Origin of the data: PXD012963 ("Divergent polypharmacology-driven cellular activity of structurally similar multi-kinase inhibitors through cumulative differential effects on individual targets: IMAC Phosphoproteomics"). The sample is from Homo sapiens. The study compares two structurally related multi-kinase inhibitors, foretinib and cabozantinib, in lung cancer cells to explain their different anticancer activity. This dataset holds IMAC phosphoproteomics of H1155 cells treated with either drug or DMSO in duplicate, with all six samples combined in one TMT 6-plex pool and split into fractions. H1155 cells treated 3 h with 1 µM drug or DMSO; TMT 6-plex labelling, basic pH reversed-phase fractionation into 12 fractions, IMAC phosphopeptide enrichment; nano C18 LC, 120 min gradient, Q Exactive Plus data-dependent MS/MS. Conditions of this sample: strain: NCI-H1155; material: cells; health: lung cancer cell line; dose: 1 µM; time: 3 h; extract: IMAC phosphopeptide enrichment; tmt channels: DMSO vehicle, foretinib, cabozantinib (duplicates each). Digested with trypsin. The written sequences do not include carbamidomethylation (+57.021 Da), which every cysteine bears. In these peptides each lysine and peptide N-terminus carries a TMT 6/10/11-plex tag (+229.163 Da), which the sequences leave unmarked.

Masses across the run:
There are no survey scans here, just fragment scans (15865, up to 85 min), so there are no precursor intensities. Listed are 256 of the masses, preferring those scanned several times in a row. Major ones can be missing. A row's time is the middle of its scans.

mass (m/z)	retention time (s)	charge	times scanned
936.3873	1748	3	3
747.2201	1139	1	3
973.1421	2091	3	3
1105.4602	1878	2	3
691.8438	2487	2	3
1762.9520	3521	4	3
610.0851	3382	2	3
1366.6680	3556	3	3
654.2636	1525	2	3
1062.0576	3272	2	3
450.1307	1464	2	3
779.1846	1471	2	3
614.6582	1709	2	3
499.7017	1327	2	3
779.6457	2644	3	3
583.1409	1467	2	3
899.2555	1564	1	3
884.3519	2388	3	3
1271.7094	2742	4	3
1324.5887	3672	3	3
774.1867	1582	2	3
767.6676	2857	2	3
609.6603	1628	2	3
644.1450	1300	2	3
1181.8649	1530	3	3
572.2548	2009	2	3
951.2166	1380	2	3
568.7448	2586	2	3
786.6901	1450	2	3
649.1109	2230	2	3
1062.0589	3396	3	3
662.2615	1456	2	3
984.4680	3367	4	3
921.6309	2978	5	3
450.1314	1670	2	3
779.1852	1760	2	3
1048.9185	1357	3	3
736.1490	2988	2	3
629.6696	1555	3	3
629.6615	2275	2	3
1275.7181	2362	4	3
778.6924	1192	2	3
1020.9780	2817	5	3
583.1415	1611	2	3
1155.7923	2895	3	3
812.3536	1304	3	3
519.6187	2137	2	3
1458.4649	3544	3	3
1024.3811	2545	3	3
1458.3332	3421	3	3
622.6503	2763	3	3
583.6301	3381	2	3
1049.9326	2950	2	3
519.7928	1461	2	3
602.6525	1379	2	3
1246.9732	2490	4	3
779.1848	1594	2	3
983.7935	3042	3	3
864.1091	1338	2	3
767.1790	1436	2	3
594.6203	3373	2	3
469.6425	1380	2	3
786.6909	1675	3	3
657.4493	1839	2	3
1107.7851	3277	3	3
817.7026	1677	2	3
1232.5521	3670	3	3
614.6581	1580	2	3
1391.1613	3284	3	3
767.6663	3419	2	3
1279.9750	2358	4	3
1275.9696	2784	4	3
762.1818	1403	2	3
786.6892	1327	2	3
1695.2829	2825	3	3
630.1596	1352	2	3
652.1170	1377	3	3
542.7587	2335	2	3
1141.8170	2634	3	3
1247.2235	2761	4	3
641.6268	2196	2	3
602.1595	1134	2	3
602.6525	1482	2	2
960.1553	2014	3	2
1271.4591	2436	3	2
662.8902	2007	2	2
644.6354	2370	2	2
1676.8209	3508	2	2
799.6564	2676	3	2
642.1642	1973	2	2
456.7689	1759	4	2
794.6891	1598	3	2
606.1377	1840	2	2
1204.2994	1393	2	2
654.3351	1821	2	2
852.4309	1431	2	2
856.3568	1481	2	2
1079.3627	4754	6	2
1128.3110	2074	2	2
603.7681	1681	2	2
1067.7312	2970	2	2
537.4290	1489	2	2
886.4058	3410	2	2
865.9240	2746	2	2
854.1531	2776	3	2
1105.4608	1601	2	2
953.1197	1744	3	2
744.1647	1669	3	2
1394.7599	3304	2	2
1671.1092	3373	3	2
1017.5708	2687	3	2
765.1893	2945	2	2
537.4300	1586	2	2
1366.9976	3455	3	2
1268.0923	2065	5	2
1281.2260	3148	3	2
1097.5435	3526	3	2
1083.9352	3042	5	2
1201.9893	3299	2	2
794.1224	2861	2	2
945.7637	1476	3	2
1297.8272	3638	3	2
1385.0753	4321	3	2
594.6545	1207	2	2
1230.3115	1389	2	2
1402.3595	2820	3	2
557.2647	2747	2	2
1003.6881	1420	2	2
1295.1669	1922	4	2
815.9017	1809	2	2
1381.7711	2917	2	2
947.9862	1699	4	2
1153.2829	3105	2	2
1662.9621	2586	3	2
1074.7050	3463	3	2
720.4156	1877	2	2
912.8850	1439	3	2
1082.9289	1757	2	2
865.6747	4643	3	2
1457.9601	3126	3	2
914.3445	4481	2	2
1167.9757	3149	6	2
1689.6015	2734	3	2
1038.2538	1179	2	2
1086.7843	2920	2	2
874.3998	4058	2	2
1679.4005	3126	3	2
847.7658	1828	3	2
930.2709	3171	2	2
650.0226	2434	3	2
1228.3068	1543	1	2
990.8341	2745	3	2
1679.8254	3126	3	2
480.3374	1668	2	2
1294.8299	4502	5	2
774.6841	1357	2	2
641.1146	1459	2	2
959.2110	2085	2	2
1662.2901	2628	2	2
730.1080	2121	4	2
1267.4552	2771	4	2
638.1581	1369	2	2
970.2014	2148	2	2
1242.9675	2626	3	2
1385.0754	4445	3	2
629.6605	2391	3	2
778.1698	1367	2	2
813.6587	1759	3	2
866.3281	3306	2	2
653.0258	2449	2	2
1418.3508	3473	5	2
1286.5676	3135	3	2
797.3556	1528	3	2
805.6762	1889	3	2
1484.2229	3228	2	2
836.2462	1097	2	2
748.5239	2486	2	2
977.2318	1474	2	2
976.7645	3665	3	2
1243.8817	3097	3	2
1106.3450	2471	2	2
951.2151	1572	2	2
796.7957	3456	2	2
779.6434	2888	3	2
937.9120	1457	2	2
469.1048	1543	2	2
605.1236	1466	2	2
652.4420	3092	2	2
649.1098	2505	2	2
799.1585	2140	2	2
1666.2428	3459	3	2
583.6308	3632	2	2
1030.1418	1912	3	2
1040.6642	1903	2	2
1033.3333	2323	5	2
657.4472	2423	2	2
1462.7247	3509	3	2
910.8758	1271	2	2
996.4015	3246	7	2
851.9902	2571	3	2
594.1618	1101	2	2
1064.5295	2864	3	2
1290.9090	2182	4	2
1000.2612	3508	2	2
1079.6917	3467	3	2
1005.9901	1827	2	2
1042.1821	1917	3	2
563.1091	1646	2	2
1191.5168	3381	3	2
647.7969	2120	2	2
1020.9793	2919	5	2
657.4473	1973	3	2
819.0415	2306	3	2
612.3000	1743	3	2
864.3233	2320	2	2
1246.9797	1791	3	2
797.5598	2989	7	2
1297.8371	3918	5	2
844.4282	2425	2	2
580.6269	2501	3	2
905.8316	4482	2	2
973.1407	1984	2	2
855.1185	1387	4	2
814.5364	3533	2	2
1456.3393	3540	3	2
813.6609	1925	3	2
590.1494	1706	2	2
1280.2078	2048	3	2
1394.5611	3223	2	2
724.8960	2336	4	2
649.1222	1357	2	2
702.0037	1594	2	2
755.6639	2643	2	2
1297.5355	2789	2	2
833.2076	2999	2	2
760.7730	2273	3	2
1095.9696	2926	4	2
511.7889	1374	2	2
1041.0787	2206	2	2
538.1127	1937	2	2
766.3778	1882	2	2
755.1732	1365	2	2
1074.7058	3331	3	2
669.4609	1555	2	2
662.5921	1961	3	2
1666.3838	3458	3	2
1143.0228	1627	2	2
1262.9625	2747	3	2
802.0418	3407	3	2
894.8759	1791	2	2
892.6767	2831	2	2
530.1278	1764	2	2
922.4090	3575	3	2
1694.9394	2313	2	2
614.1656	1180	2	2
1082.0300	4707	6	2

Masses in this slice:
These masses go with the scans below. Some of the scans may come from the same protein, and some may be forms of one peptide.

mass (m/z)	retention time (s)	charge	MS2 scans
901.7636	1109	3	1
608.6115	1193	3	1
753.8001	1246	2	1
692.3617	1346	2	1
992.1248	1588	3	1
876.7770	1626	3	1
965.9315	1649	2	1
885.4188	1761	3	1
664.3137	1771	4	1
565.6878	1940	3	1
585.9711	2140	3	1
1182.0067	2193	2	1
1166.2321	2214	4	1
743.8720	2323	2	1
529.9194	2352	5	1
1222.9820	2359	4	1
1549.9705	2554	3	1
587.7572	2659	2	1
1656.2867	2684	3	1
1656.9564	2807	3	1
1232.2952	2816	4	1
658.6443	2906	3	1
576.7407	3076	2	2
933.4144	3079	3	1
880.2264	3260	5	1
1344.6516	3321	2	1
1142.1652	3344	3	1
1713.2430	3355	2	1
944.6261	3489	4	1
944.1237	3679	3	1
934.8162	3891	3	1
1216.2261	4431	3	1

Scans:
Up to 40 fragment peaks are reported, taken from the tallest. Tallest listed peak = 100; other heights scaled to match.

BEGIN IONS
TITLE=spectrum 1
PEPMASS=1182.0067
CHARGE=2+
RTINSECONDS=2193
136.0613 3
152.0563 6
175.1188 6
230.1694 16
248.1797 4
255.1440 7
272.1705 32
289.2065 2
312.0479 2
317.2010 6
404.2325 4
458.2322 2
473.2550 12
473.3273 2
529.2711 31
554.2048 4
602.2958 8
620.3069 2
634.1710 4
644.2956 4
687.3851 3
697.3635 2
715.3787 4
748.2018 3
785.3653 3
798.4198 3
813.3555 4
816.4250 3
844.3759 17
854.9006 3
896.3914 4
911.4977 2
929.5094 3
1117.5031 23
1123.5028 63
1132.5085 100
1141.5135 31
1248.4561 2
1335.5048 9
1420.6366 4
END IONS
Peak identities: {"175.1188": "y1", "230.1694": "tag ion", "255.1440": "y2-NH3", "272.1705": "y2", "289.2065": "a1", "317.2010": "b1", "404.2325": "b2", "458.2322": "y4", "473.2550": "b3-H3PO4", "529.2711": "y5", "602.2958": "b4-H3PO4", "644.2956": "y6", "715.3787": "b5-H3PO4", "785.3653": "a5", "813.3555": "b5", "816.4250": "b6-H3PO4", "844.3759": "y8", "896.3914": "y16(2+)", "929.5094": "b7-H3PO4", "1132.5085": "p-H3PO4(2+)", "1335.5048": "y12", "1420.6366": "b11-H3PO4"}
Best hit: SSS[Phospho]EITLSECDAEDAGEPR selected as M+1 - 0.95
Protein: Signal-induced proliferation-associated 1-like protein 3 (SIPA1L3, O60292)

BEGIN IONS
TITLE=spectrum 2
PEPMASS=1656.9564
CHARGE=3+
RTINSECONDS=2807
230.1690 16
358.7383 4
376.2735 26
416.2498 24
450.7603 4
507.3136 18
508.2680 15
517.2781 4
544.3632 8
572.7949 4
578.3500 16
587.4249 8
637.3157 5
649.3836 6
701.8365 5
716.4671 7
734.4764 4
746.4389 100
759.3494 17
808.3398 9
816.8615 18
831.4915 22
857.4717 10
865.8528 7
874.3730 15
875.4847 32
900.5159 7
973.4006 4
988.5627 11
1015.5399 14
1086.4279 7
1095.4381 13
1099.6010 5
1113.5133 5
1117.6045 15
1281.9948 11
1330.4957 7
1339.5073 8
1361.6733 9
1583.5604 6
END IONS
Peak identities: {"230.1690": "tag ion", "358.7383": "b2(2+)", "376.2735": "y1", "416.2498": "b3(2+)", "450.7603": "b4-H3PO4(2+)", "507.3136": "y2", "572.7949": "b6-H3PO4(2+)", "578.3500": "y3", "587.4249": "b1", "637.3157": "b7-H3PO4(2+)", "649.3836": "y4", "701.8365": "b8-H3PO4(2+)", "716.4671": "b2", "746.4389": "y5", "759.3494": "b9-H3PO4(2+)", "808.3398": "b9(2+)", "816.8615": "b10-H3PO4(2+)", "831.4915": "b3", "857.4717": "y6-H2O", "865.8528": "b10(2+)", "874.3730": "b11-H3PO4(2+)", "875.4847": "y6", "900.5159": "b4-H3PO4", "988.5627": "y7", "1015.5399": "b5-H3PO4", "1099.6010": "y8-H2O", "1113.5133": "b5", "1117.6045": "y8", "1361.6733": "y10"}
Best hit: KEDS[Phospho]DEEEDDDS[Phospho]EEDEEDDEDEDEDEDEIEPAAMK selected as M+2 - 0.99
Protein: Nucleolin (NCL, P19338)

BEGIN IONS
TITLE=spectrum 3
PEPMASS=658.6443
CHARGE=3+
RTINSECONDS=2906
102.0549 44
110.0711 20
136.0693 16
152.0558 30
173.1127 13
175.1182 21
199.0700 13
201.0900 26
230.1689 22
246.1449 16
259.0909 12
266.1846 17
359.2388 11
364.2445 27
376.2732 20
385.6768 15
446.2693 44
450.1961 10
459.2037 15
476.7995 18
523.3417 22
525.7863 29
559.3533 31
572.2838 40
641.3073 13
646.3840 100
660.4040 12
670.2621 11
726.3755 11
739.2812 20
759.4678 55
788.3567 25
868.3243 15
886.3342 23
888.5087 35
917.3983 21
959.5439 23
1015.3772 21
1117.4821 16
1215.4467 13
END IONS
Peak identities: {"102.0549": "E immonium", "175.1182": "y1", "230.1689": "tag ion", "259.0909": "int. EE", "359.2388": "y3", "446.2693": "y4", "559.3533": "y5", "572.2838": "b4-H3PO4", "646.3840": "y6", "670.2621": "b4", "739.2812": "b5-H2O", "759.4678": "y7", "788.3567": "b6-H3PO4", "868.3243": "b6-H2O", "886.3342": "b6", "888.5087": "y8", "917.3983": "b7-H3PO4", "959.5439": "y9", "1015.3772": "b7", "1117.4821": "b9-H3PO4", "1215.4467": "b9"}
Best hit: SGS[Phospho]ESEEAELSLSLAR - 0.50; alternatively S[Phospho]GSESEEAELSLSLAR - 0.50
Protein: LysM and putative peptidoglycan-binding domain-containing protein 2 (LYSMD2, Q8IV50)

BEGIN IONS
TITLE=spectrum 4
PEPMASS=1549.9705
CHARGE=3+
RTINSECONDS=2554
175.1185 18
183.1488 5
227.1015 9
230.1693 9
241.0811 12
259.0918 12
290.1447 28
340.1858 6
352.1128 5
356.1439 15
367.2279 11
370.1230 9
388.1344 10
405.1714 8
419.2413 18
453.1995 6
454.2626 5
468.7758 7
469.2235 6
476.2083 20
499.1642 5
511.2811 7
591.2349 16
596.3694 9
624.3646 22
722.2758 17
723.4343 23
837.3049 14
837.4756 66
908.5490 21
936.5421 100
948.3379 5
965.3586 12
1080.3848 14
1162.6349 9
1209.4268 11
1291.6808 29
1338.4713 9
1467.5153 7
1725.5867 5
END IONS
Peak identities: {"175.1185": "y1", "227.1015": "int. PE", "230.1693": "tag ion", "241.0811": "int. EE-H2O", "259.0918": "int. EE", "290.1447": "y2", "340.1858": "int. EPI", "356.1439": "int. PEE", "367.2279": "b1", "370.1230": "int. EEE-H2O", "388.1344": "int. EEE", "405.1714": "y3", "419.2413": "b6(2+)", "453.1995": "int. PEEP", "454.2626": "b2", "468.7758": "b7(2+)", "476.2083": "y4", "511.2811": "b3", "591.2349": "y5", "596.3694": "a4", "624.3646": "b4", "722.2758": "y6", "723.4343": "b5", "837.3049": "y7", "837.4756": "b6", "908.5490": "a7", "936.5421": "b7", "948.3379": "y8-NH3", "965.3586": "y8", "1080.3848": "y9", "1162.6349": "b9", "1209.4268": "y10", "1291.6808": "b10", "1338.4713": "y11", "1467.5153": "y12", "1725.5867": "y14"}
Best hit: HSGLVNVPEEPIEEEEEEEEEEEEEEEEDQDMDADDR selected as M+2 - 0.99
Protein: Nuclear cap-binding protein subunit 3 (NCBP3, Q53F19)

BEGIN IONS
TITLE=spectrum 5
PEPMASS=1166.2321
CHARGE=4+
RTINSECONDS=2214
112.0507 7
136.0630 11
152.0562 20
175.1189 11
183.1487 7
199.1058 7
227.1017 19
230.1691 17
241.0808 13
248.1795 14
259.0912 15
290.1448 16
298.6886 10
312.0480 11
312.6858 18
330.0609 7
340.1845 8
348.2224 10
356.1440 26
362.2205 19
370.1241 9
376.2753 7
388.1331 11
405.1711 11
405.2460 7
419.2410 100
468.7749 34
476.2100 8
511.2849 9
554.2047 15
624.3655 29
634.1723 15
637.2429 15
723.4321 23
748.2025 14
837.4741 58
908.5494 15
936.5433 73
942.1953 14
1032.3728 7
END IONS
Peak identities: {"175.1189": "y1", "199.1058": "int. PE-CO", "227.1017": "int. PE", "230.1691": "tag ion", "241.0808": "int. EE-H2O", "259.0912": "int. EE", "290.1448": "y2", "312.6858": "b4(2+)", "340.1845": "int. EPI", "356.1440": "int. PEE", "362.2205": "b5(2+)", "370.1241": "int. EEE-H2O", "388.1331": "int. EEE", "405.1711": "y3", "419.2410": "b6(2+)", "468.7749": "b7(2+)", "476.2100": "y4", "511.2849": "b3", "624.3655": "b4", "723.4321": "b5", "837.4741": "b6", "908.5494": "a7", "936.5433": "b7"}
Best hit: HSGLVNVPEEPIEEEEEEEEEEEEEEEEDQDM[Oxidation]DADDR - 0.90
Protein: Nuclear cap-binding protein subunit 3 (NCBP3, Q53F19)

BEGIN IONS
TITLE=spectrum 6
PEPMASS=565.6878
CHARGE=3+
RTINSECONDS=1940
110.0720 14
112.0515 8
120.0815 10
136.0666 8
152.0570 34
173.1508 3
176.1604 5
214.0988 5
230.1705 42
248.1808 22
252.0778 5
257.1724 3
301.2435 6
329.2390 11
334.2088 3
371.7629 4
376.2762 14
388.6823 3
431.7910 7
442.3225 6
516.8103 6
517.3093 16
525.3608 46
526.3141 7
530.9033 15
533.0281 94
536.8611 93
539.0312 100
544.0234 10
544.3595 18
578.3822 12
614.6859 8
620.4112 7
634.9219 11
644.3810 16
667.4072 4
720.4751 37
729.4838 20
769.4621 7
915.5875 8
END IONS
Peak identities: {"230.1705": "tag ion", "301.2435": "a1", "329.2390": "b1", "376.2762": "y1", "431.7910": "y3(2+)", "442.3225": "b2", "525.3608": "b3-H3PO4", "533.0281": "p-H3PO4(3+)", "536.8611": "y5(2+)", "578.3822": "y6-H3PO4(2+)", "634.9219": "y7-H3PO4(2+)"}
Best hit: VLT[Phospho]PIKEK - 0.98
Protein: Centrosomal protein of 120 kDa (CEP120, Q8N960)

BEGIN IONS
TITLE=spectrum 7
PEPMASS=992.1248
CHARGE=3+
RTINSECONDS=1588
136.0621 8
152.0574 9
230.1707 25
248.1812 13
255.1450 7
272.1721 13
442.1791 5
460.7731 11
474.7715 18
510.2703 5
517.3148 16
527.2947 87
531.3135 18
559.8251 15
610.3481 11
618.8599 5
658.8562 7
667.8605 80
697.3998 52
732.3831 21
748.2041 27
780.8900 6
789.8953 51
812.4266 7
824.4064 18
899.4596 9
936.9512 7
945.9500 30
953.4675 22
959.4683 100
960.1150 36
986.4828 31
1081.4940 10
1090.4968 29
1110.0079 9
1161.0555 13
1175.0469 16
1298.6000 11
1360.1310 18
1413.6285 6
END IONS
Peak identities: {"230.1707": "tag ion", "255.1450": "y2-NH3", "272.1721": "y2", "474.7715": "b4(2+)", "510.2703": "y5-NH3", "527.2947": "y5", "531.3135": "b5(2+)", "559.8251": "b6(2+)", "610.3481": "b7(2+)", "658.8562": "b8-H2O(2+)", "667.8605": "b8(2+)", "697.3998": "y7", "732.3831": "b9(2+)", "780.8900": "b10-H2O(2+)", "789.8953": "b10(2+)", "812.4266": "y8", "824.4064": "b11-H3PO4(2+)", "899.4596": "y9", "945.9500": "b13-H3PO4(2+)", "959.4683": "p-H3PO4(3+)", "986.4828": "y10", "1090.4968": "b16-H3PO4(2+)", "1298.6000": "y13-H3PO4", "1413.6285": "y14-H3PO4"}
Best hit: KSNCLGTDEDS[Phospho]QDSSDGIPSAPR - 0.99
Protein: Histone acetyltransferase KAT5 (KAT5, Q92993)

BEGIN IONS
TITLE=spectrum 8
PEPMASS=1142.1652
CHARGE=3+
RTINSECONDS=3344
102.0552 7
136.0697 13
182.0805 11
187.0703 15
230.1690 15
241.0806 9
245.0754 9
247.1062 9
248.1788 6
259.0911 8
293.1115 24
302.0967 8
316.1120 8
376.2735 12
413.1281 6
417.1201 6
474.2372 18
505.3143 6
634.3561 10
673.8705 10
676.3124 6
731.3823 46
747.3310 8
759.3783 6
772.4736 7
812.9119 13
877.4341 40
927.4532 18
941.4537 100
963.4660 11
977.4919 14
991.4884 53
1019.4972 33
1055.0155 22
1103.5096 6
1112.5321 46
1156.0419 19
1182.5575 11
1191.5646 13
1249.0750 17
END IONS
Peak identities: {"102.0552": "E immonium", "182.0805": "y1", "230.1690": "tag ion", "293.1115": "y2-H2O", "302.0967": "int. DGE", "316.1120": "int. EGE", "417.1201": "int. DGED", "474.2372": "b2", "673.8705": "b8(2+)", "676.3124": "b4", "731.3823": "b9(2+)", "812.9119": "b10(2+)", "877.4341": "b11(2+)", "991.4884": "b13(2+)"}
Best hit: EDMAALEKDYEEVGADSADGEDEGEEY - 0.90
Protein: Tubulin alpha-1C chain (TUBA1C, Q9BQE3)

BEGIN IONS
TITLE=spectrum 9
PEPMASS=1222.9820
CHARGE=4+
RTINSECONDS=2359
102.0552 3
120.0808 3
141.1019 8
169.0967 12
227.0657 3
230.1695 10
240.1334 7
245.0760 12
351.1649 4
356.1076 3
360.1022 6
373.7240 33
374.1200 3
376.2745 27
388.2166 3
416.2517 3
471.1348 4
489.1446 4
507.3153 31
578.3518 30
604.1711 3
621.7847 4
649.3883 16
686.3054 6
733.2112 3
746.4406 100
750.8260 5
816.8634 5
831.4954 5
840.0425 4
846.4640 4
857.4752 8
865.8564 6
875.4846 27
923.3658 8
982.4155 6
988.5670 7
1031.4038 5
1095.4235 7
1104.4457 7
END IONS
Peak identities: {"102.0552": "E immonium", "141.1019": "int. PA-CO", "169.0967": "int. PA", "227.0657": "int. ED-H2O", "230.1695": "tag ion", "240.1334": "int. PAA", "245.0760": "int. ED", "356.1076": "int. DEE-H2O", "360.1022": "int. EDD", "373.7240": "y5(2+)", "374.1200": "int. DEE", "376.2745": "y1", "416.2517": "b3(2+)", "489.1446": "int. EEDD", "507.3153": "y2", "578.3518": "y3", "621.7847": "b6(2+)", "649.3883": "y4", "686.3054": "b7(2+)", "746.4406": "y5", "750.8260": "b8(2+)", "816.8634": "b10-H3PO4(2+)", "831.4954": "b3", "857.4752": "y6-H2O", "865.8564": "b10(2+)", "875.4846": "y6", "923.3658": "b11(2+)", "982.4155": "b13-H3PO4(2+)", "988.5670": "y7", "1031.4038": "b13(2+)", "1104.4457": "b15-H3PO4(2+)"}
Best hit: KEDS[Phospho]DEEEDDDSEEDEEDDEDEDEDEDEIEPAAMK selected as M+2 - 0.90
Protein: Nucleolin (NCL, P19338)

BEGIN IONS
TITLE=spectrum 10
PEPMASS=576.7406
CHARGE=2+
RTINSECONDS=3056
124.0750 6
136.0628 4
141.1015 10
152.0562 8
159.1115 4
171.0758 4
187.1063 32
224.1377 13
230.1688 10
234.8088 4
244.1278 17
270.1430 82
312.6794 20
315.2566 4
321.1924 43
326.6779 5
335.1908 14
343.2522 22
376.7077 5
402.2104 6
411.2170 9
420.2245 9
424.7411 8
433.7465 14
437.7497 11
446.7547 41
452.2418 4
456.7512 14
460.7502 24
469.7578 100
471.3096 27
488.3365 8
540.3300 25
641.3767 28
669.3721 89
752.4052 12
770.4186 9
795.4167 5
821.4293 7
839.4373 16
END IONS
Peak identities: {"187.1063": "y2-H3PO4", "230.1688": "tag ion", "315.2566": "a1", "343.2522": "b1", "471.3096": "b2", "540.3300": "b3-H3PO4", "669.3721": "b4-H3PO4", "770.4186": "b5-H3PO4"}
Best hit: LQS[Phospho]ETS[Phospho]V - 0.98
Protein: Vang-like protein 1 (VANGL1, Q8TAA9) (or a close relative)

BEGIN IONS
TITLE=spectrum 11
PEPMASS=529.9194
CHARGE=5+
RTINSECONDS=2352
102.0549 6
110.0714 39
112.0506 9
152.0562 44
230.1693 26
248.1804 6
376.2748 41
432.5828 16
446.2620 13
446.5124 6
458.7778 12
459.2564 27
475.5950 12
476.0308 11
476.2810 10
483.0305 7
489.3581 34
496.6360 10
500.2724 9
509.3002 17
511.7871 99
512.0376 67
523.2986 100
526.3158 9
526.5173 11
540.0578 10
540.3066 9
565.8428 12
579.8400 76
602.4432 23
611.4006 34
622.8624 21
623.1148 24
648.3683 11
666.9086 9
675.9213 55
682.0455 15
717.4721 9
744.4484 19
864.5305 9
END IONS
Peak identities: {"102.0549": "E immonium", "110.0714": "H immonium", "230.1693": "tag ion", "376.2748": "y1", "432.5828": "b7(3+)", "458.7778": "b4(2+)", "475.5950": "b8(3+)", "489.3581": "y2", "496.6360": "y8(3+)", "523.2986": "b5(2+)", "526.3158": "p-H2O(5+)", "526.5173": "p-NH3(5+)", "579.8400": "b6(2+)", "602.4432": "y3", "611.4006": "y6(2+)", "648.3683": "b7(2+)", "675.9213": "y7(2+)", "682.0455": "b11(3+)", "717.4721": "y4", "744.4484": "y8(2+)", "864.5305": "y5"}
Best hit: EAEKELHEKFDLLK - 0.99
Protein: Septin-11 (SEPTIN11, Q9NVA2)

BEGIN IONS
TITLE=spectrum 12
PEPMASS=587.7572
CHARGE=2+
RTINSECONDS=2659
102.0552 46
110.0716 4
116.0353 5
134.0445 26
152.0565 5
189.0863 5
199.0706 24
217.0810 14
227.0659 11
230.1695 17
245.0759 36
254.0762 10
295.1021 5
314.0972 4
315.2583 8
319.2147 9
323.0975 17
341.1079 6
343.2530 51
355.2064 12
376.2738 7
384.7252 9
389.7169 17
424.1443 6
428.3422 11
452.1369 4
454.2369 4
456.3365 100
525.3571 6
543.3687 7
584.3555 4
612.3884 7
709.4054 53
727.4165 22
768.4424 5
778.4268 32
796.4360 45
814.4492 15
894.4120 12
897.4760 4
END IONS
Peak identities: {"102.0552": "E immonium", "116.0353": "y1-H2O", "134.0445": "y1", "189.0863": "int. SE-CO", "199.0706": "int. SE-H2O", "217.0810": "int. SE", "230.1695": "tag ion", "245.0759": "y2-H2O", "315.2583": "a1", "343.2530": "b1", "428.3422": "a2", "456.3365": "b2", "525.3571": "b3-H2O", "543.3687": "b3", "612.3884": "b4-H3PO4", "727.4165": "b5-H3PO4", "814.4492": "b6-H3PO4", "894.4120": "b6-H2O"}
Best hit: LISS[Phospho]DSED - 0.90; alternatively LISSDS[Phospho]ED - 0.05
Protein: Telomeric repeat-binding factor 1 (TERF1, P54274)

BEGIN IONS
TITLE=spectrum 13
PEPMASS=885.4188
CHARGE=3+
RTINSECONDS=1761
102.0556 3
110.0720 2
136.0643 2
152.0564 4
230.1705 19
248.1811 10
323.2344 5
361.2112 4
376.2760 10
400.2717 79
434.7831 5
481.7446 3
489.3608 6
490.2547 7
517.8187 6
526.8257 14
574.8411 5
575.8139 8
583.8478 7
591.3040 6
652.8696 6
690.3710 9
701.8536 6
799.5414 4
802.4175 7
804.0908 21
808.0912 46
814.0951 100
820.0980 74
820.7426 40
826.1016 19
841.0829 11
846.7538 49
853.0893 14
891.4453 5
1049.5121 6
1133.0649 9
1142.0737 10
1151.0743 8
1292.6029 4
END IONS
Peak identities: {"102.0556": "E immonium", "230.1705": "tag ion", "323.2344": "y3(2+)", "361.2112": "b1", "376.2760": "y1", "400.2717": "y5(2+)", "434.7831": "y6-H3PO4(2+)", "489.3608": "y2", "490.2547": "b2", "526.8257": "y8-H3PO4(2+)", "575.8139": "y8(2+)", "583.8478": "y9-H3PO4(2+)", "591.3040": "b3", "690.3710": "b4", "799.5414": "y5", "891.4453": "b6", "1049.5121": "b8", "1292.6029": "b11-H3PO4"}
Best hit: METVSNASSSS[Phospho]NPSS[Phospho]PGRIK - 0.40; alternatively METVSNASSS[Phospho]SNPSS[Phospho]PGRIK - 0.25; alternatively METVSNASS[Phospho]SSNPSS[Phospho]PGRIK - 0.25
Protein: Sister chromatid cohesion protein PDS5 homolog B (PDS5B, Q9NTI5)

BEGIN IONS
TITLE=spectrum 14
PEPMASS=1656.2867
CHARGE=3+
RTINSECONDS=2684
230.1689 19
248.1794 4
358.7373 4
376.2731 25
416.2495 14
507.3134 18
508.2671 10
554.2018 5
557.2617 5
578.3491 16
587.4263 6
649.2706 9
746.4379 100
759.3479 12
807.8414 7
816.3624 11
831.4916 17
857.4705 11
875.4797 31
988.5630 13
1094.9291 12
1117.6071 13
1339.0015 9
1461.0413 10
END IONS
Peak identities: {"230.1689": "tag ion", "358.7373": "b2(2+)", "376.2731": "y1", "416.2495": "b3(2+)", "507.3134": "y2", "557.2617": "b5(2+)", "578.3491": "y3", "587.4263": "b1", "746.4379": "y5", "759.3479": "b9-H3PO4(2+)", "831.4916": "b3", "857.4705": "y6-H2O", "875.4797": "y6", "988.5630": "y7", "1117.6071": "y8"}
Best hit: KEDS[Phospho]DEEEDDDS[Phospho]EEDEEDDEDEDEDEDEIEPAAMK - 0.90
Protein: Nucleolin (NCL, P19338)

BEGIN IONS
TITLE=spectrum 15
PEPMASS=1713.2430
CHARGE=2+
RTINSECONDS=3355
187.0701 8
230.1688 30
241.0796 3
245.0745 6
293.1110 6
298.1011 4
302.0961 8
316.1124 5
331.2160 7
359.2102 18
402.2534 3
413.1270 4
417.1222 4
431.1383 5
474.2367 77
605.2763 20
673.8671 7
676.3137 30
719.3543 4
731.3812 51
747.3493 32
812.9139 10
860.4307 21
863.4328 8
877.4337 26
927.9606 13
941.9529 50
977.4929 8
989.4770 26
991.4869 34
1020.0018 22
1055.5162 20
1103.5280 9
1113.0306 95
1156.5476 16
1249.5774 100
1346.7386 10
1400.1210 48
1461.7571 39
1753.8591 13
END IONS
Peak identities: {"187.0701": "int. AD", "230.1688": "tag ion", "245.0745": "int. ED", "293.1110": "y2-H2O", "298.1011": "int. EGE-H2O", "302.0961": "int. DGE", "316.1124": "int. EGE", "331.2160": "a1", "359.2102": "b1", "417.1222": "int. DGED", "431.1383": "int. GEDE", "474.2367": "b2", "605.2763": "b3", "676.3137": "b4", "719.3543": "a5", "747.3493": "b5", "860.4307": "b6", "989.4770": "b7", "991.4869": "b13(2+)", "1020.0018": "b14(2+)", "1055.5162": "b15(2+)", "1113.0306": "b16(2+)", "1156.5476": "b17(2+)", "1249.5774": "b19(2+)", "1346.7386": "b8", "1400.1210": "b22(2+)", "1461.7571": "b9", "1753.8591": "b11"}
Best hit: EDMAALEKDYEEVGADSADGEDEGEEY selected as M+1 - 0.99
Protein: Tubulin alpha-1C chain (TUBA1C, Q9BQE3)

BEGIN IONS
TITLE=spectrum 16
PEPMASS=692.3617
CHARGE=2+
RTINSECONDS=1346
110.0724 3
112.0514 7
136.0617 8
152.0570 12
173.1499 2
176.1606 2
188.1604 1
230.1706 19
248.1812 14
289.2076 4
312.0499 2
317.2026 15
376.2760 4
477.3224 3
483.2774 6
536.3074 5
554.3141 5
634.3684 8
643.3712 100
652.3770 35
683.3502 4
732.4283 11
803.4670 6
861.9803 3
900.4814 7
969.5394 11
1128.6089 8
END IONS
Peak identities: {"230.1706": "tag ion", "289.2076": "a1", "317.2026": "b1", "376.2760": "y1", "483.2774": "b3-H3PO4", "536.3074": "y2", "554.3141": "b4-H3PO4", "643.3712": "p-H3PO4(2+)", "683.3502": "p-H2O(2+)", "732.4283": "y4", "803.4670": "y5", "969.5394": "y7-H3PO4"}
Best hit: SPS[Phospho]APVCK - 0.98
Protein: Protein FAM117B (FAM117B, Q6P1L5)

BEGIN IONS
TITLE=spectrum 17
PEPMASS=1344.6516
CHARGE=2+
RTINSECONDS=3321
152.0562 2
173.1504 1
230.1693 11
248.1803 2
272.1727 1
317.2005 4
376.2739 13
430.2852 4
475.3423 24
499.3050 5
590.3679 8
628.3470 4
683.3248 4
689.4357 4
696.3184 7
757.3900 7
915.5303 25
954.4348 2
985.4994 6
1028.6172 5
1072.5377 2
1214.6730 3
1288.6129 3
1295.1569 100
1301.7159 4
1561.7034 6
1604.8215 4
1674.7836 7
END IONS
Peak identities: {"230.1693": "tag ion", "317.2005": "b1", "376.2739": "y1", "430.2852": "b2", "475.3423": "y2", "499.3050": "b3-H3PO4", "590.3679": "y3", "628.3470": "b4-H3PO4", "689.4357": "y4", "757.3900": "b5-H3PO4", "915.5303": "y6", "954.4348": "b6", "985.4994": "b7-H3PO4", "1028.6172": "y7", "1072.5377": "b8-H3PO4", "1214.6730": "y9", "1288.6129": "b10-H3PO4", "1295.1569": "p-H3PO4(2+)", "1301.7159": "y10", "1561.7034": "b13-H3PO4", "1604.8215": "y13", "1674.7836": "b14-H3PO4"}
Best hit: SLS[Phospho]EEVESSESGELPEVDVK selected as M+1 - 0.99
Protein: A-kinase anchor protein 11 (AKAP11, Q9UKA4)

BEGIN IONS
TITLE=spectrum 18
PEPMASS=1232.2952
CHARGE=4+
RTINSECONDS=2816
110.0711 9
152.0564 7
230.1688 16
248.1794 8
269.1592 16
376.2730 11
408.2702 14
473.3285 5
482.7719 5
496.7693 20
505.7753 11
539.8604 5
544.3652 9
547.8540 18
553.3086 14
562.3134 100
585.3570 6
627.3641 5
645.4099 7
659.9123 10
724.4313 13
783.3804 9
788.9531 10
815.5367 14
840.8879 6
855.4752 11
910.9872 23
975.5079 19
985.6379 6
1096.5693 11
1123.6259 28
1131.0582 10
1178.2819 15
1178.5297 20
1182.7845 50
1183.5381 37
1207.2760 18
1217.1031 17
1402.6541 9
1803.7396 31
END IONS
Peak identities: {"110.0711": "H immonium", "230.1688": "tag ion", "269.1592": "y2", "408.2702": "b3(2+)", "553.3086": "y8-H2O(2+)", "562.3134": "y8(2+)", "627.3641": "int. DPGK", "659.9123": "b8(2+)", "724.4313": "b9(2+)", "783.3804": "y12-H3PO4(2+)", "788.9531": "b10(2+)", "815.5367": "b3", "840.8879": "y13-H3PO4(2+)", "855.4752": "int. PGKDLD", "910.9872": "b12(2+)", "975.5079": "b13(2+)", "985.6379": "b5", "1096.5693": "b15(2+)", "1123.6259": "y8", "1217.1031": "b18-H3PO4(2+)"}
Best hit: LKDLGHPVEEEDELES[Phospho]GDQEDEDDES[Phospho]EDPGKDLDHI selected as M+1 - 0.85
Protein: General vesicular transport factor p115 (USO1, O60763)

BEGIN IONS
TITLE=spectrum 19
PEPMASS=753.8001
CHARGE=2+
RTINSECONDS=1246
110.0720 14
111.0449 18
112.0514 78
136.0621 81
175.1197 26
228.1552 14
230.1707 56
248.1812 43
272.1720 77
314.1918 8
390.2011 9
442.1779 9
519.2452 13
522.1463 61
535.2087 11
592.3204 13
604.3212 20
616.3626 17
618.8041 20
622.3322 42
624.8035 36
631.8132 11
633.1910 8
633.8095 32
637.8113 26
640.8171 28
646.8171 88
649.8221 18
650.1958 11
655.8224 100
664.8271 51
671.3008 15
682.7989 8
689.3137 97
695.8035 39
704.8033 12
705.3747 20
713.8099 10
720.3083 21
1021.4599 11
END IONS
Peak identities: {"175.1197": "y1", "230.1707": "tag ion", "272.1720": "y2", "390.2011": "b1", "519.2452": "b2", "622.3322": "y6-H3PO4", "689.3137": "b4-H3PO4", "720.3083": "y6"}
Best hit: CETS[Phospho]PPSS[Phospho]PR - 0.80; alternatively CETS[Phospho]PPS[Phospho]SPR - 0.10; alternatively CET[Phospho]SPPSS[Phospho]PR - 0.05
Protein: Liprin-alpha-1 (PPFIA1, Q13136) (or a close relative)

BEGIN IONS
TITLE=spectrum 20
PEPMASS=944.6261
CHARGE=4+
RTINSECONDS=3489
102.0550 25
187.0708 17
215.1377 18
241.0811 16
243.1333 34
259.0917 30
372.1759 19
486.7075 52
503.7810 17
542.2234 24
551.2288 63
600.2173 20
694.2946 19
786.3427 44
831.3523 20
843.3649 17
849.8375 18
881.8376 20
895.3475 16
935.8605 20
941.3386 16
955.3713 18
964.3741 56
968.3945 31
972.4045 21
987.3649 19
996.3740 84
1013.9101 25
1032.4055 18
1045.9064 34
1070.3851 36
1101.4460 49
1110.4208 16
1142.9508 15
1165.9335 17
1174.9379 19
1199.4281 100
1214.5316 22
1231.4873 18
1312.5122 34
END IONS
Peak identities: {"102.0550": "E immonium", "187.0708": "int. EG", "215.1377": "int. EI-CO", "241.0811": "int. EE-H2O", "243.1333": "int. EI", "259.0917": "int. EE", "372.1759": "int. EEI", "694.2946": "y5-CH4SO", "786.3427": "b5-H3PO4", "831.3523": "y6-CH4SO", "843.3649": "b6-H3PO4", "849.8375": "y13-CH4SO(2+)", "881.8376": "y13(2+)", "895.3475": "y6", "941.3386": "b6", "964.3741": "y16-CH4SO(2+)", "972.4045": "b7-H3PO4", "987.3649": "y16-H2O(2+)", "996.3740": "y16(2+)", "1013.9101": "y17-CH4SO(2+)", "1032.4055": "y7", "1045.9064": "y17(2+)", "1070.3851": "b7", "1101.4460": "b8-H3PO4", "1110.4208": "y18(2+)", "1142.9508": "y19-CH4SO(2+)", "1165.9335": "y19-H2O(2+)", "1174.9379": "y19(2+)", "1199.4281": "b8", "1214.5316": "b9-H3PO4", "1231.4873": "y20(2+)", "1312.5122": "b9"}
Best hit: EDNS[Phospho]EGEEILEEVGGDLEEEDDHHM[Oxidation]EFCR selected as M+2 - 0.90
Protein: Chromodomain-helicase-DNA-binding protein 4 (CHD4, Q14839)

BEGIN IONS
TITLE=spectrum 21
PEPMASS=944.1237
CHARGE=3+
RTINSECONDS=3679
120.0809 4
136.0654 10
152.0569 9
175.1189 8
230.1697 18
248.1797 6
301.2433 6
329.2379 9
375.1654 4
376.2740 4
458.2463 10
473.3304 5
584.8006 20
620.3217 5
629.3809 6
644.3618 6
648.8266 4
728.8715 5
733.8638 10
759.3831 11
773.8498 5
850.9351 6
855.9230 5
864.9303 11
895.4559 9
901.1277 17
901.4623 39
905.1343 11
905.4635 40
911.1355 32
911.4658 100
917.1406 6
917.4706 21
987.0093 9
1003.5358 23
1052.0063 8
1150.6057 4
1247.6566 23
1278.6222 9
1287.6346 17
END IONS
Peak identities: {"120.0809": "F immonium", "175.1189": "y1", "230.1697": "tag ion", "301.2433": "a1", "329.2379": "b1", "375.1654": "int. PYN", "458.2463": "b5(2+)", "584.8006": "b8-H3PO4(2+)", "620.3217": "b9-H3PO4(2+)", "629.3809": "y5", "644.3618": "b3", "648.8266": "b10-H3PO4(2+)", "759.3831": "b4", "864.9303": "b14-H3PO4(2+)", "911.1355": "p-H3PO4(3+)", "911.4658": "p-H3PO4(3+) iso1", "987.0093": "y18-H3PO4(2+)", "1003.5358": "y8", "1052.0063": "b17-H3PO4(2+)", "1150.6057": "y9", "1247.6566": "y10"}
Best hit: VWEDRPSS[Phospho]AGSTPFPYNPLIMR selected as M+1 - 0.70; alternatively VWEDRPS[Phospho]SAGSTPFPYNPLIMR selected as M+1 - 0.30
Protein: Nuclear receptor corepressor 2 (NCOR2, Q9Y618)

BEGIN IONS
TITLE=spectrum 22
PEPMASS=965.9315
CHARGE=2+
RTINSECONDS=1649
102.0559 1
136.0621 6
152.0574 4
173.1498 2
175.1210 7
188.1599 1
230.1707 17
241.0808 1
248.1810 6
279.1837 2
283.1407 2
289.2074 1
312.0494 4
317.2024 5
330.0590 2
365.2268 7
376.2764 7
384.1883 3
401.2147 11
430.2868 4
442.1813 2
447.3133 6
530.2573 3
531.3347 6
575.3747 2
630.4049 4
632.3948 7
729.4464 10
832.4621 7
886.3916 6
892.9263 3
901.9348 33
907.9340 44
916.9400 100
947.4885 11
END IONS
Peak identities: {"102.0559": "E immonium", "175.1210": "y1", "230.1707": "tag ion", "289.2074": "a1", "317.2024": "b1", "384.1883": "y3-NH3", "401.2147": "y3", "430.2868": "b2", "530.2573": "y4", "531.3347": "b3", "630.4049": "b4", "832.4621": "b6", "886.3916": "y8-H3PO4", "916.9400": "p-H3PO4(2+)", "947.4885": "b7"}
Best hit: SLTVSDDAES[Phospho]SEPER - 0.55; alternatively SLTVSDDAESS[Phospho]EPER - 0.45
Protein: Biorientation of chromosomes in cell division protein 1-like 1 (BOD1L1, Q8NFC6)

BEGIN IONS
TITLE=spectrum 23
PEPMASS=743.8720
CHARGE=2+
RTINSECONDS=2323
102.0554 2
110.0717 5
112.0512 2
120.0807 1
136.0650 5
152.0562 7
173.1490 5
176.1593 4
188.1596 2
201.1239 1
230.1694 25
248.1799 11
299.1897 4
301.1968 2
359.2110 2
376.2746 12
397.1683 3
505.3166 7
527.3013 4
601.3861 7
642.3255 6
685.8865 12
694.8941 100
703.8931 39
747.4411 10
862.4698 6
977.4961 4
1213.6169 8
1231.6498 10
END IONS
Peak identities: {"102.0554": "E immonium", "230.1694": "tag ion", "376.2746": "y1", "397.1683": "b1", "505.3166": "y2", "527.3013": "b3-H3PO4", "642.3255": "b4-H3PO4", "747.4411": "y4", "862.4698": "y5", "977.4961": "y6"}
Best hit: S[Phospho]IDDLEEK - 0.99
Protein: Isoform 2 of Tropomyosin alpha-1 chain (TPM1, P09493-2) (or a close relative)

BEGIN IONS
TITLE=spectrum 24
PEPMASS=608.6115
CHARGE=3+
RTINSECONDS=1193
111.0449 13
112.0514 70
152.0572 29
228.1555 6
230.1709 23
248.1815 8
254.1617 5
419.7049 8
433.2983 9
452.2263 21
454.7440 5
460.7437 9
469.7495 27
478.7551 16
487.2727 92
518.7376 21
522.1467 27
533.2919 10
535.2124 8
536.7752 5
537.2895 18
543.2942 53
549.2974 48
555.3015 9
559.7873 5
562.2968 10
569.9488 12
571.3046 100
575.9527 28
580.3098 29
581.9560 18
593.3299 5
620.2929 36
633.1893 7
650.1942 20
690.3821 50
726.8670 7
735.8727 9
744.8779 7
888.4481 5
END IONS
Peak identities: {"230.1709": "tag ion", "419.7049": "b5(2+)", "433.2983": "y2", "487.2727": "b3-H3PO4", "518.7376": "b7-H3PO4(2+)", "571.3046": "y8-H3PO4(2+)", "575.9527": "p-H3PO4(3+)", "593.3299": "y3", "620.2929": "y8(2+)", "690.3821": "y4", "888.4481": "y6-H3PO4"}
Best hit: SST[Phospho]PRES[Phospho]PCGK - 0.90; alternatively S[Phospho]STPRES[Phospho]PCGK - 0.05
Protein: E3 SUMO-protein ligase RanBP2 (RANBP2, P49792) (or a close relative)

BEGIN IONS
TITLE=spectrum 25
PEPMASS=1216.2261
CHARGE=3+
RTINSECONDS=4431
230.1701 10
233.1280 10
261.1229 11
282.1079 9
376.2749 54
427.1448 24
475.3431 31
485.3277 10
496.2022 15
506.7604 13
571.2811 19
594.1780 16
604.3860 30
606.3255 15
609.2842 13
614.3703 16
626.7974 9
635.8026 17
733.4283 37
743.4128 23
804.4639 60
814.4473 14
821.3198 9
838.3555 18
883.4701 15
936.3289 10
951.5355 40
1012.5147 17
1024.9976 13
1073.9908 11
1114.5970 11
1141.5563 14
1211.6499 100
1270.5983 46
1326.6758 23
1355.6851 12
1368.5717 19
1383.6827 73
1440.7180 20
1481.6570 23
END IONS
Peak identities: none made
Best hit: not identified

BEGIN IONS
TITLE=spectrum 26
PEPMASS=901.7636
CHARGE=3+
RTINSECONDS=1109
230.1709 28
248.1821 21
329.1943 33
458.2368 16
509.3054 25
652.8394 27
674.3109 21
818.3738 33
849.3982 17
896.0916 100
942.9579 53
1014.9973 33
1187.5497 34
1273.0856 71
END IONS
Peak identities: {"230.1709": "tag ion", "329.1943": "y3", "458.2368": "y4", "652.8394": "b8(2+)", "674.3109": "y6", "818.3738": "b6"}
Best hit: GESAEDKEHEEGRDSEEGPR selected as M+2 - 0.90
Protein: Hepatoma-derived growth factor-related protein 2 (HDGFL2, Q7Z4V5)

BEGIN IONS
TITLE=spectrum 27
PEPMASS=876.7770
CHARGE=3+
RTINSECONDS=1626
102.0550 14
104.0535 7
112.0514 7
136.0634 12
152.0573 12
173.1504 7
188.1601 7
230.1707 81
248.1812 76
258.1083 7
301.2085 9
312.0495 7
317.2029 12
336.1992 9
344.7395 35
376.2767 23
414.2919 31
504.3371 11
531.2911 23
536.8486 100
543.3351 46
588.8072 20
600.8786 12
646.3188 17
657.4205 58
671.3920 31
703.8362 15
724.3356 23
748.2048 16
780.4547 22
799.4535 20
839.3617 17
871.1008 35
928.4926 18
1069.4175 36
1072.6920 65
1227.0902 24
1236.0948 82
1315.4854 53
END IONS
Peak identities: {"102.0550": "E immonium", "104.0535": "M immonium", "230.1707": "tag ion", "317.2029": "b1", "376.2767": "y1", "504.3371": "y2", "536.8486": "y5(2+)", "600.8786": "y6(2+)", "657.4205": "y7(2+)", "724.3356": "b4", "780.4547": "y9(2+)", "839.3617": "b5", "871.1008": "p-NH3(3+)", "1069.4175": "b7", "1072.6920": "y5", "1315.4854": "b9"}
Best hit: SYEDDDDMDLQPNKQK - 0.99
Protein: Mini-chromosome maintenance complex-binding protein (MCMBP, Q9BTE3)

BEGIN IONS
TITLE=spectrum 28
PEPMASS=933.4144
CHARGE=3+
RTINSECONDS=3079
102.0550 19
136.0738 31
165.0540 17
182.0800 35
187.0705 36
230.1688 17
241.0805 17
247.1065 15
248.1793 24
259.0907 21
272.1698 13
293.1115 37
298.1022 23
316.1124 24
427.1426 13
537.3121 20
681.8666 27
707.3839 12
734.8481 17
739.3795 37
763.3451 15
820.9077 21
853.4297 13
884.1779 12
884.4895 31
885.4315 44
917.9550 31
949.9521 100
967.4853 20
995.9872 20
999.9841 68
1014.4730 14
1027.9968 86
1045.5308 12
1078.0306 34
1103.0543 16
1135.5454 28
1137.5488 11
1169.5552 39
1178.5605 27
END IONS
Peak identities: {"102.0550": "E immonium", "136.0738": "Y immonium", "187.0705": "y2-H2O", "230.1688": "tag ion", "681.8666": "b8(2+)", "739.3795": "b9(2+)", "763.3451": "b5", "820.9077": "b10(2+)", "885.4315": "b11(2+)", "949.9521": "b12(2+)", "1027.9968": "b14(2+)"}
Best hit: EDM[Oxidation]AALEKDYEEVGADS[Phospho]ADGE - 0.50
Protein: Tubulin alpha-1C chain (TUBA1C, Q9BQE3), if the peptide is right

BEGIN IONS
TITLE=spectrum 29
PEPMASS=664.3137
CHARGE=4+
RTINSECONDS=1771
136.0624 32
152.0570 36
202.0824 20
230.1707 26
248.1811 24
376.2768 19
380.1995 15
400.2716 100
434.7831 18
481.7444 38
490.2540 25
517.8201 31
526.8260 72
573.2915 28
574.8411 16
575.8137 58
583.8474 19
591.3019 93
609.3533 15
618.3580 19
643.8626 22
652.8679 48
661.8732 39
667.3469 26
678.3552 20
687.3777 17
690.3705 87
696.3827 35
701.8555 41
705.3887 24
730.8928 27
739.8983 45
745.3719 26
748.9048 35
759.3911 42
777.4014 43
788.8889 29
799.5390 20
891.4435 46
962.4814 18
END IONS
Peak identities: {"202.0824": "int. SN", "230.1707": "tag ion", "376.2768": "y1", "400.2716": "y5(2+)", "434.7831": "y6-H3PO4(2+)", "490.2540": "b2", "526.8260": "y8-H3PO4(2+)", "573.2915": "b3-H2O", "575.8137": "y8(2+)", "583.8474": "y9-H3PO4(2+)", "591.3019": "b3", "667.3469": "y10-H3PO4(2+)", "690.3705": "b4", "759.3911": "b5-H2O", "777.4014": "b5", "799.5390": "y5", "891.4435": "b6", "962.4814": "b7"}
Best hit: METVSNASSSS[Phospho]NPSS[Phospho]PGRIK - 0.65; alternatively METVSNASS[Phospho]SSNPSS[Phospho]PGRIK - 0.15; alternatively METVSNASSS[Phospho]SNPSS[Phospho]PGRIK - 0.15
Protein: Sister chromatid cohesion protein PDS5 homolog B (PDS5B, Q9NTI5)

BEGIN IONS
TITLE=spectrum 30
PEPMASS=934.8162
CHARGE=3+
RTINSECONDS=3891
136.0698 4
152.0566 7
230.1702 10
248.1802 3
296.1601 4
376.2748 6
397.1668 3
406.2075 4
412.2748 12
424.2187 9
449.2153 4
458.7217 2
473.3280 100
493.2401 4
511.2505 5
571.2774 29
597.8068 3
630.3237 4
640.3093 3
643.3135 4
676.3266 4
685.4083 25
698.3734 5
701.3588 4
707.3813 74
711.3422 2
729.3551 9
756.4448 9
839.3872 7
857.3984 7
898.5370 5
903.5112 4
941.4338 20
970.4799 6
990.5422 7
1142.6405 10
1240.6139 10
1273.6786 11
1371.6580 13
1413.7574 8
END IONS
Peak identities: {"230.1702": "tag ion", "296.1601": "int. PPT", "376.2748": "y1", "397.1668": "b1", "412.2748": "b2-H3PO4", "424.2187": "int. PPTQ", "473.3280": "y2", "511.2505": "int. PPTQS", "676.3266": "b4-H2O", "685.4083": "y4", "698.3734": "y11-H2O(2+)", "707.3813": "y11(2+)", "756.4448": "y5", "839.3872": "b5-H2O", "857.3984": "b5", "903.5112": "y6", "970.4799": "b6", "990.5422": "y7", "1142.6405": "b9-H3PO4", "1240.6139": "b9", "1413.7574": "y11"}
Best hit: S[Phospho]LPSYLNGVM[Oxidation]PPTQSFAPDPK selected as M+2 - 0.99
Protein: ERBB receptor feedback inhibitor 1 (ERRFI1, Q9UJM3)

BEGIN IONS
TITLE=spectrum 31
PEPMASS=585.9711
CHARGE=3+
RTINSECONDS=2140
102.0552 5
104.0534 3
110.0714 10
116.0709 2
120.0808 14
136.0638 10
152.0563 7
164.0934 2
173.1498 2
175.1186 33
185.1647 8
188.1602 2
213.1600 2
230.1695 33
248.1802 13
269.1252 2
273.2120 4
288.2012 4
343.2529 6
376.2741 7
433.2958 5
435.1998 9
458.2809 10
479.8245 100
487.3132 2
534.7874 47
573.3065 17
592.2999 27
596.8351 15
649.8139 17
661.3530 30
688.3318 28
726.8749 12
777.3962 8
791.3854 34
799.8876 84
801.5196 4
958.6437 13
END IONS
Peak identities: {"102.0552": "E immonium", "104.0534": "M immonium", "120.0808": "F immonium", "175.1186": "y1", "230.1695": "tag ion", "343.2529": "b1", "435.1998": "y3", "458.2809": "b2", "534.7874": "y6(2+)", "573.3065": "b3", "592.2999": "y7(2+)", "596.8351": "b6(2+)", "649.8139": "y8(2+)", "661.3530": "b7(2+)", "688.3318": "b4", "726.8749": "b8(2+)"}
Best hit: LDDDFKEMER - 0.99
Protein: Endophilin-A1 (SH3GL2, Q99962)

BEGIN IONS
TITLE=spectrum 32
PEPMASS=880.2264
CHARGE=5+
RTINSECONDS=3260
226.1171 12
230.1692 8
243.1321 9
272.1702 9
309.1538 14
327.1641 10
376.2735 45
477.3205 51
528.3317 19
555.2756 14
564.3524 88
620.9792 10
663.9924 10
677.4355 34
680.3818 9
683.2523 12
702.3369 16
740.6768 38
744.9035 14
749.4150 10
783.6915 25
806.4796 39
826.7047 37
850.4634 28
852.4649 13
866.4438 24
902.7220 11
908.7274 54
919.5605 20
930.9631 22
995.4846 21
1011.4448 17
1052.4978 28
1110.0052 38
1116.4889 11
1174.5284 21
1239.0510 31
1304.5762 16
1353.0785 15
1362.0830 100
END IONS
Peak identities: {"226.1171": "int. PQ", "230.1692": "tag ion", "243.1321": "int. IE", "309.1538": "int. PQT-H2O", "327.1641": "int. PQT", "376.2735": "y1", "477.3205": "y2", "555.2756": "int. PQTID", "564.3524": "y3", "620.9792": "b13(3+)", "663.9924": "b14(3+)", "677.4355": "y4", "680.3818": "b8(2+)", "702.3369": "b15(3+)", "740.6768": "b16(3+)", "744.9035": "b9(2+)", "783.6915": "b17(3+)", "806.4796": "y5", "826.7047": "b18(3+)", "866.4438": "b12(2+)", "908.7274": "b20(3+)", "919.5605": "y6", "930.9631": "b13(2+)", "995.4846": "b14(2+)"}
Best hit: RKEAEGTEEGGEEEDDEEMDPQTIDSLIELSTK - 0.99
Protein: Neurosecretory protein VGF (VGF, O15240)

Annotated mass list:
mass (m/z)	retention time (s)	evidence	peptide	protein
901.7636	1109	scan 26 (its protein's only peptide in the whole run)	GESAEDKEHEEGRDSEEGPR selected as M+2	HDGFL2 (rests on one peptide)
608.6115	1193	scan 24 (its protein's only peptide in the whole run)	SST[Phospho]PRES[Phospho]PCGK (site uncertain)	RANBP2 (or a close relative) (rests on one peptide)
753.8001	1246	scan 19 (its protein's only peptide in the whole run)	CETS[Phospho]PPSS[Phospho]PR (site uncertain)	PPFIA1 (or a close relative) (rests on one peptide)
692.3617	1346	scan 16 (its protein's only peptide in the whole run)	SPS[Phospho]APVCK	FAM117B (rests on one peptide)
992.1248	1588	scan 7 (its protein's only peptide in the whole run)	KSNCLGTDEDS[Phospho]QDSSDGIPSAPR	KAT5 (rests on one peptide)
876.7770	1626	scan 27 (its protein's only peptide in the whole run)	SYEDDDDMDLQPNKQK	MCMBP (rests on one peptide)
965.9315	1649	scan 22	SLTVSDDAES[Phospho]SEPER (site uncertain)	BOD1L1
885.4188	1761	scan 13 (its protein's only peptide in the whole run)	METVSNASSSS[Phospho]NPSS[Phospho]PGRIK (site uncertain)	PDS5B (rests on one peptide)
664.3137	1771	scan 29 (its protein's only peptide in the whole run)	METVSNASSSS[Phospho]NPSS[Phospho]PGRIK (site uncertain)	PDS5B (rests on one peptide)
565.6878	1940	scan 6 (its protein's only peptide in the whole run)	VLT[Phospho]PIKEK	CEP120 (rests on one peptide)
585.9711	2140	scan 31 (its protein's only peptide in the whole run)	LDDDFKEMER	SH3GL2 (rests on one peptide)
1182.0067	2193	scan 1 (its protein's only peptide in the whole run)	SSS[Phospho]EITLSECDAEDAGEPR selected as M+1	SIPA1L3 (rests on one peptide)
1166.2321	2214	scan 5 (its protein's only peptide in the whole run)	HSGLVNVPEEPIEEEEEEEEEEEEEEEEDQDM[Oxidation]DADDR	NCBP3 (rests on one peptide)
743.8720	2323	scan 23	S[Phospho]IDDLEEK	TPM1 (or a close relative)
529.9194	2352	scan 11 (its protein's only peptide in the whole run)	EAEKELHEKFDLLK	SEPTIN11 (rests on one peptide)
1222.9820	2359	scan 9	KEDS[Phospho]DEEEDDDSEEDEEDDEDEDEDEDEIEPAAMK selected as M+2	NCL
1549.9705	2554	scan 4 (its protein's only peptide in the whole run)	HSGLVNVPEEPIEEEEEEEEEEEEEEEEDQDMDADDR selected as M+2	NCBP3 (rests on one peptide)
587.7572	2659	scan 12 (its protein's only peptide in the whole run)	LISS[Phospho]DSED (site uncertain)	TERF1 (rests on one peptide)
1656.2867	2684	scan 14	KEDS[Phospho]DEEEDDDS[Phospho]EEDEEDDEDEDEDEDEIEPAAMK	NCL
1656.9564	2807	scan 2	KEDS[Phospho]DEEEDDDS[Phospho]EEDEEDDEDEDEDEDEIEPAAMK selected as M+2	NCL
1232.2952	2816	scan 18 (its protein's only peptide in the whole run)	LKDLGHPVEEEDELES[Phospho]GDQEDEDDES[Phospho]EDPGKDLDHI selected as M+1	USO1 (rests on one peptide)
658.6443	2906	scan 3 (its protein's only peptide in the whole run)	SGS[Phospho]ESEEAELSLSLAR (site uncertain)	LYSMD2 (rests on one peptide)
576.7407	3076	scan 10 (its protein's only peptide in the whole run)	LQS[Phospho]ETS[Phospho]V	VANGL1 (or a close relative) (rests on one peptide)
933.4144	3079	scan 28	EDM[Oxidation]AALEKDYEEVGADS[Phospho]ADGE (only a guess)	TUBA1C, if the peptide is right
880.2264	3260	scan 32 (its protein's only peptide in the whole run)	RKEAEGTEEGGEEEDDEEMDPQTIDSLIELSTK	VGF (rests on one peptide)
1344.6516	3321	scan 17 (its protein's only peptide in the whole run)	SLS[Phospho]EEVESSESGELPEVDVK selected as M+1	AKAP11 (rests on one peptide)
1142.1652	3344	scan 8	EDMAALEKDYEEVGADSADGEDEGEEY	TUBA1C
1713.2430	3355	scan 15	EDMAALEKDYEEVGADSADGEDEGEEY selected as M+1	TUBA1C
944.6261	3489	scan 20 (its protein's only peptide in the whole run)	EDNS[Phospho]EGEEILEEVGGDLEEEDDHHM[Oxidation]EFCR selected as M+2	CHD4 (rests on one peptide)
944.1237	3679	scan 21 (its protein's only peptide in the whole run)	VWEDRPSS[Phospho]AGSTPFPYNPLIMR selected as M+1 (site uncertain)	NCOR2 (rests on one peptide)
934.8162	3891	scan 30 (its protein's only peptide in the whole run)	S[Phospho]LPSYLNGVM[Oxidation]PPTQSFAPDPK selected as M+2	ERRFI1 (rests on one peptide)
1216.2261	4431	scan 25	not assigned	-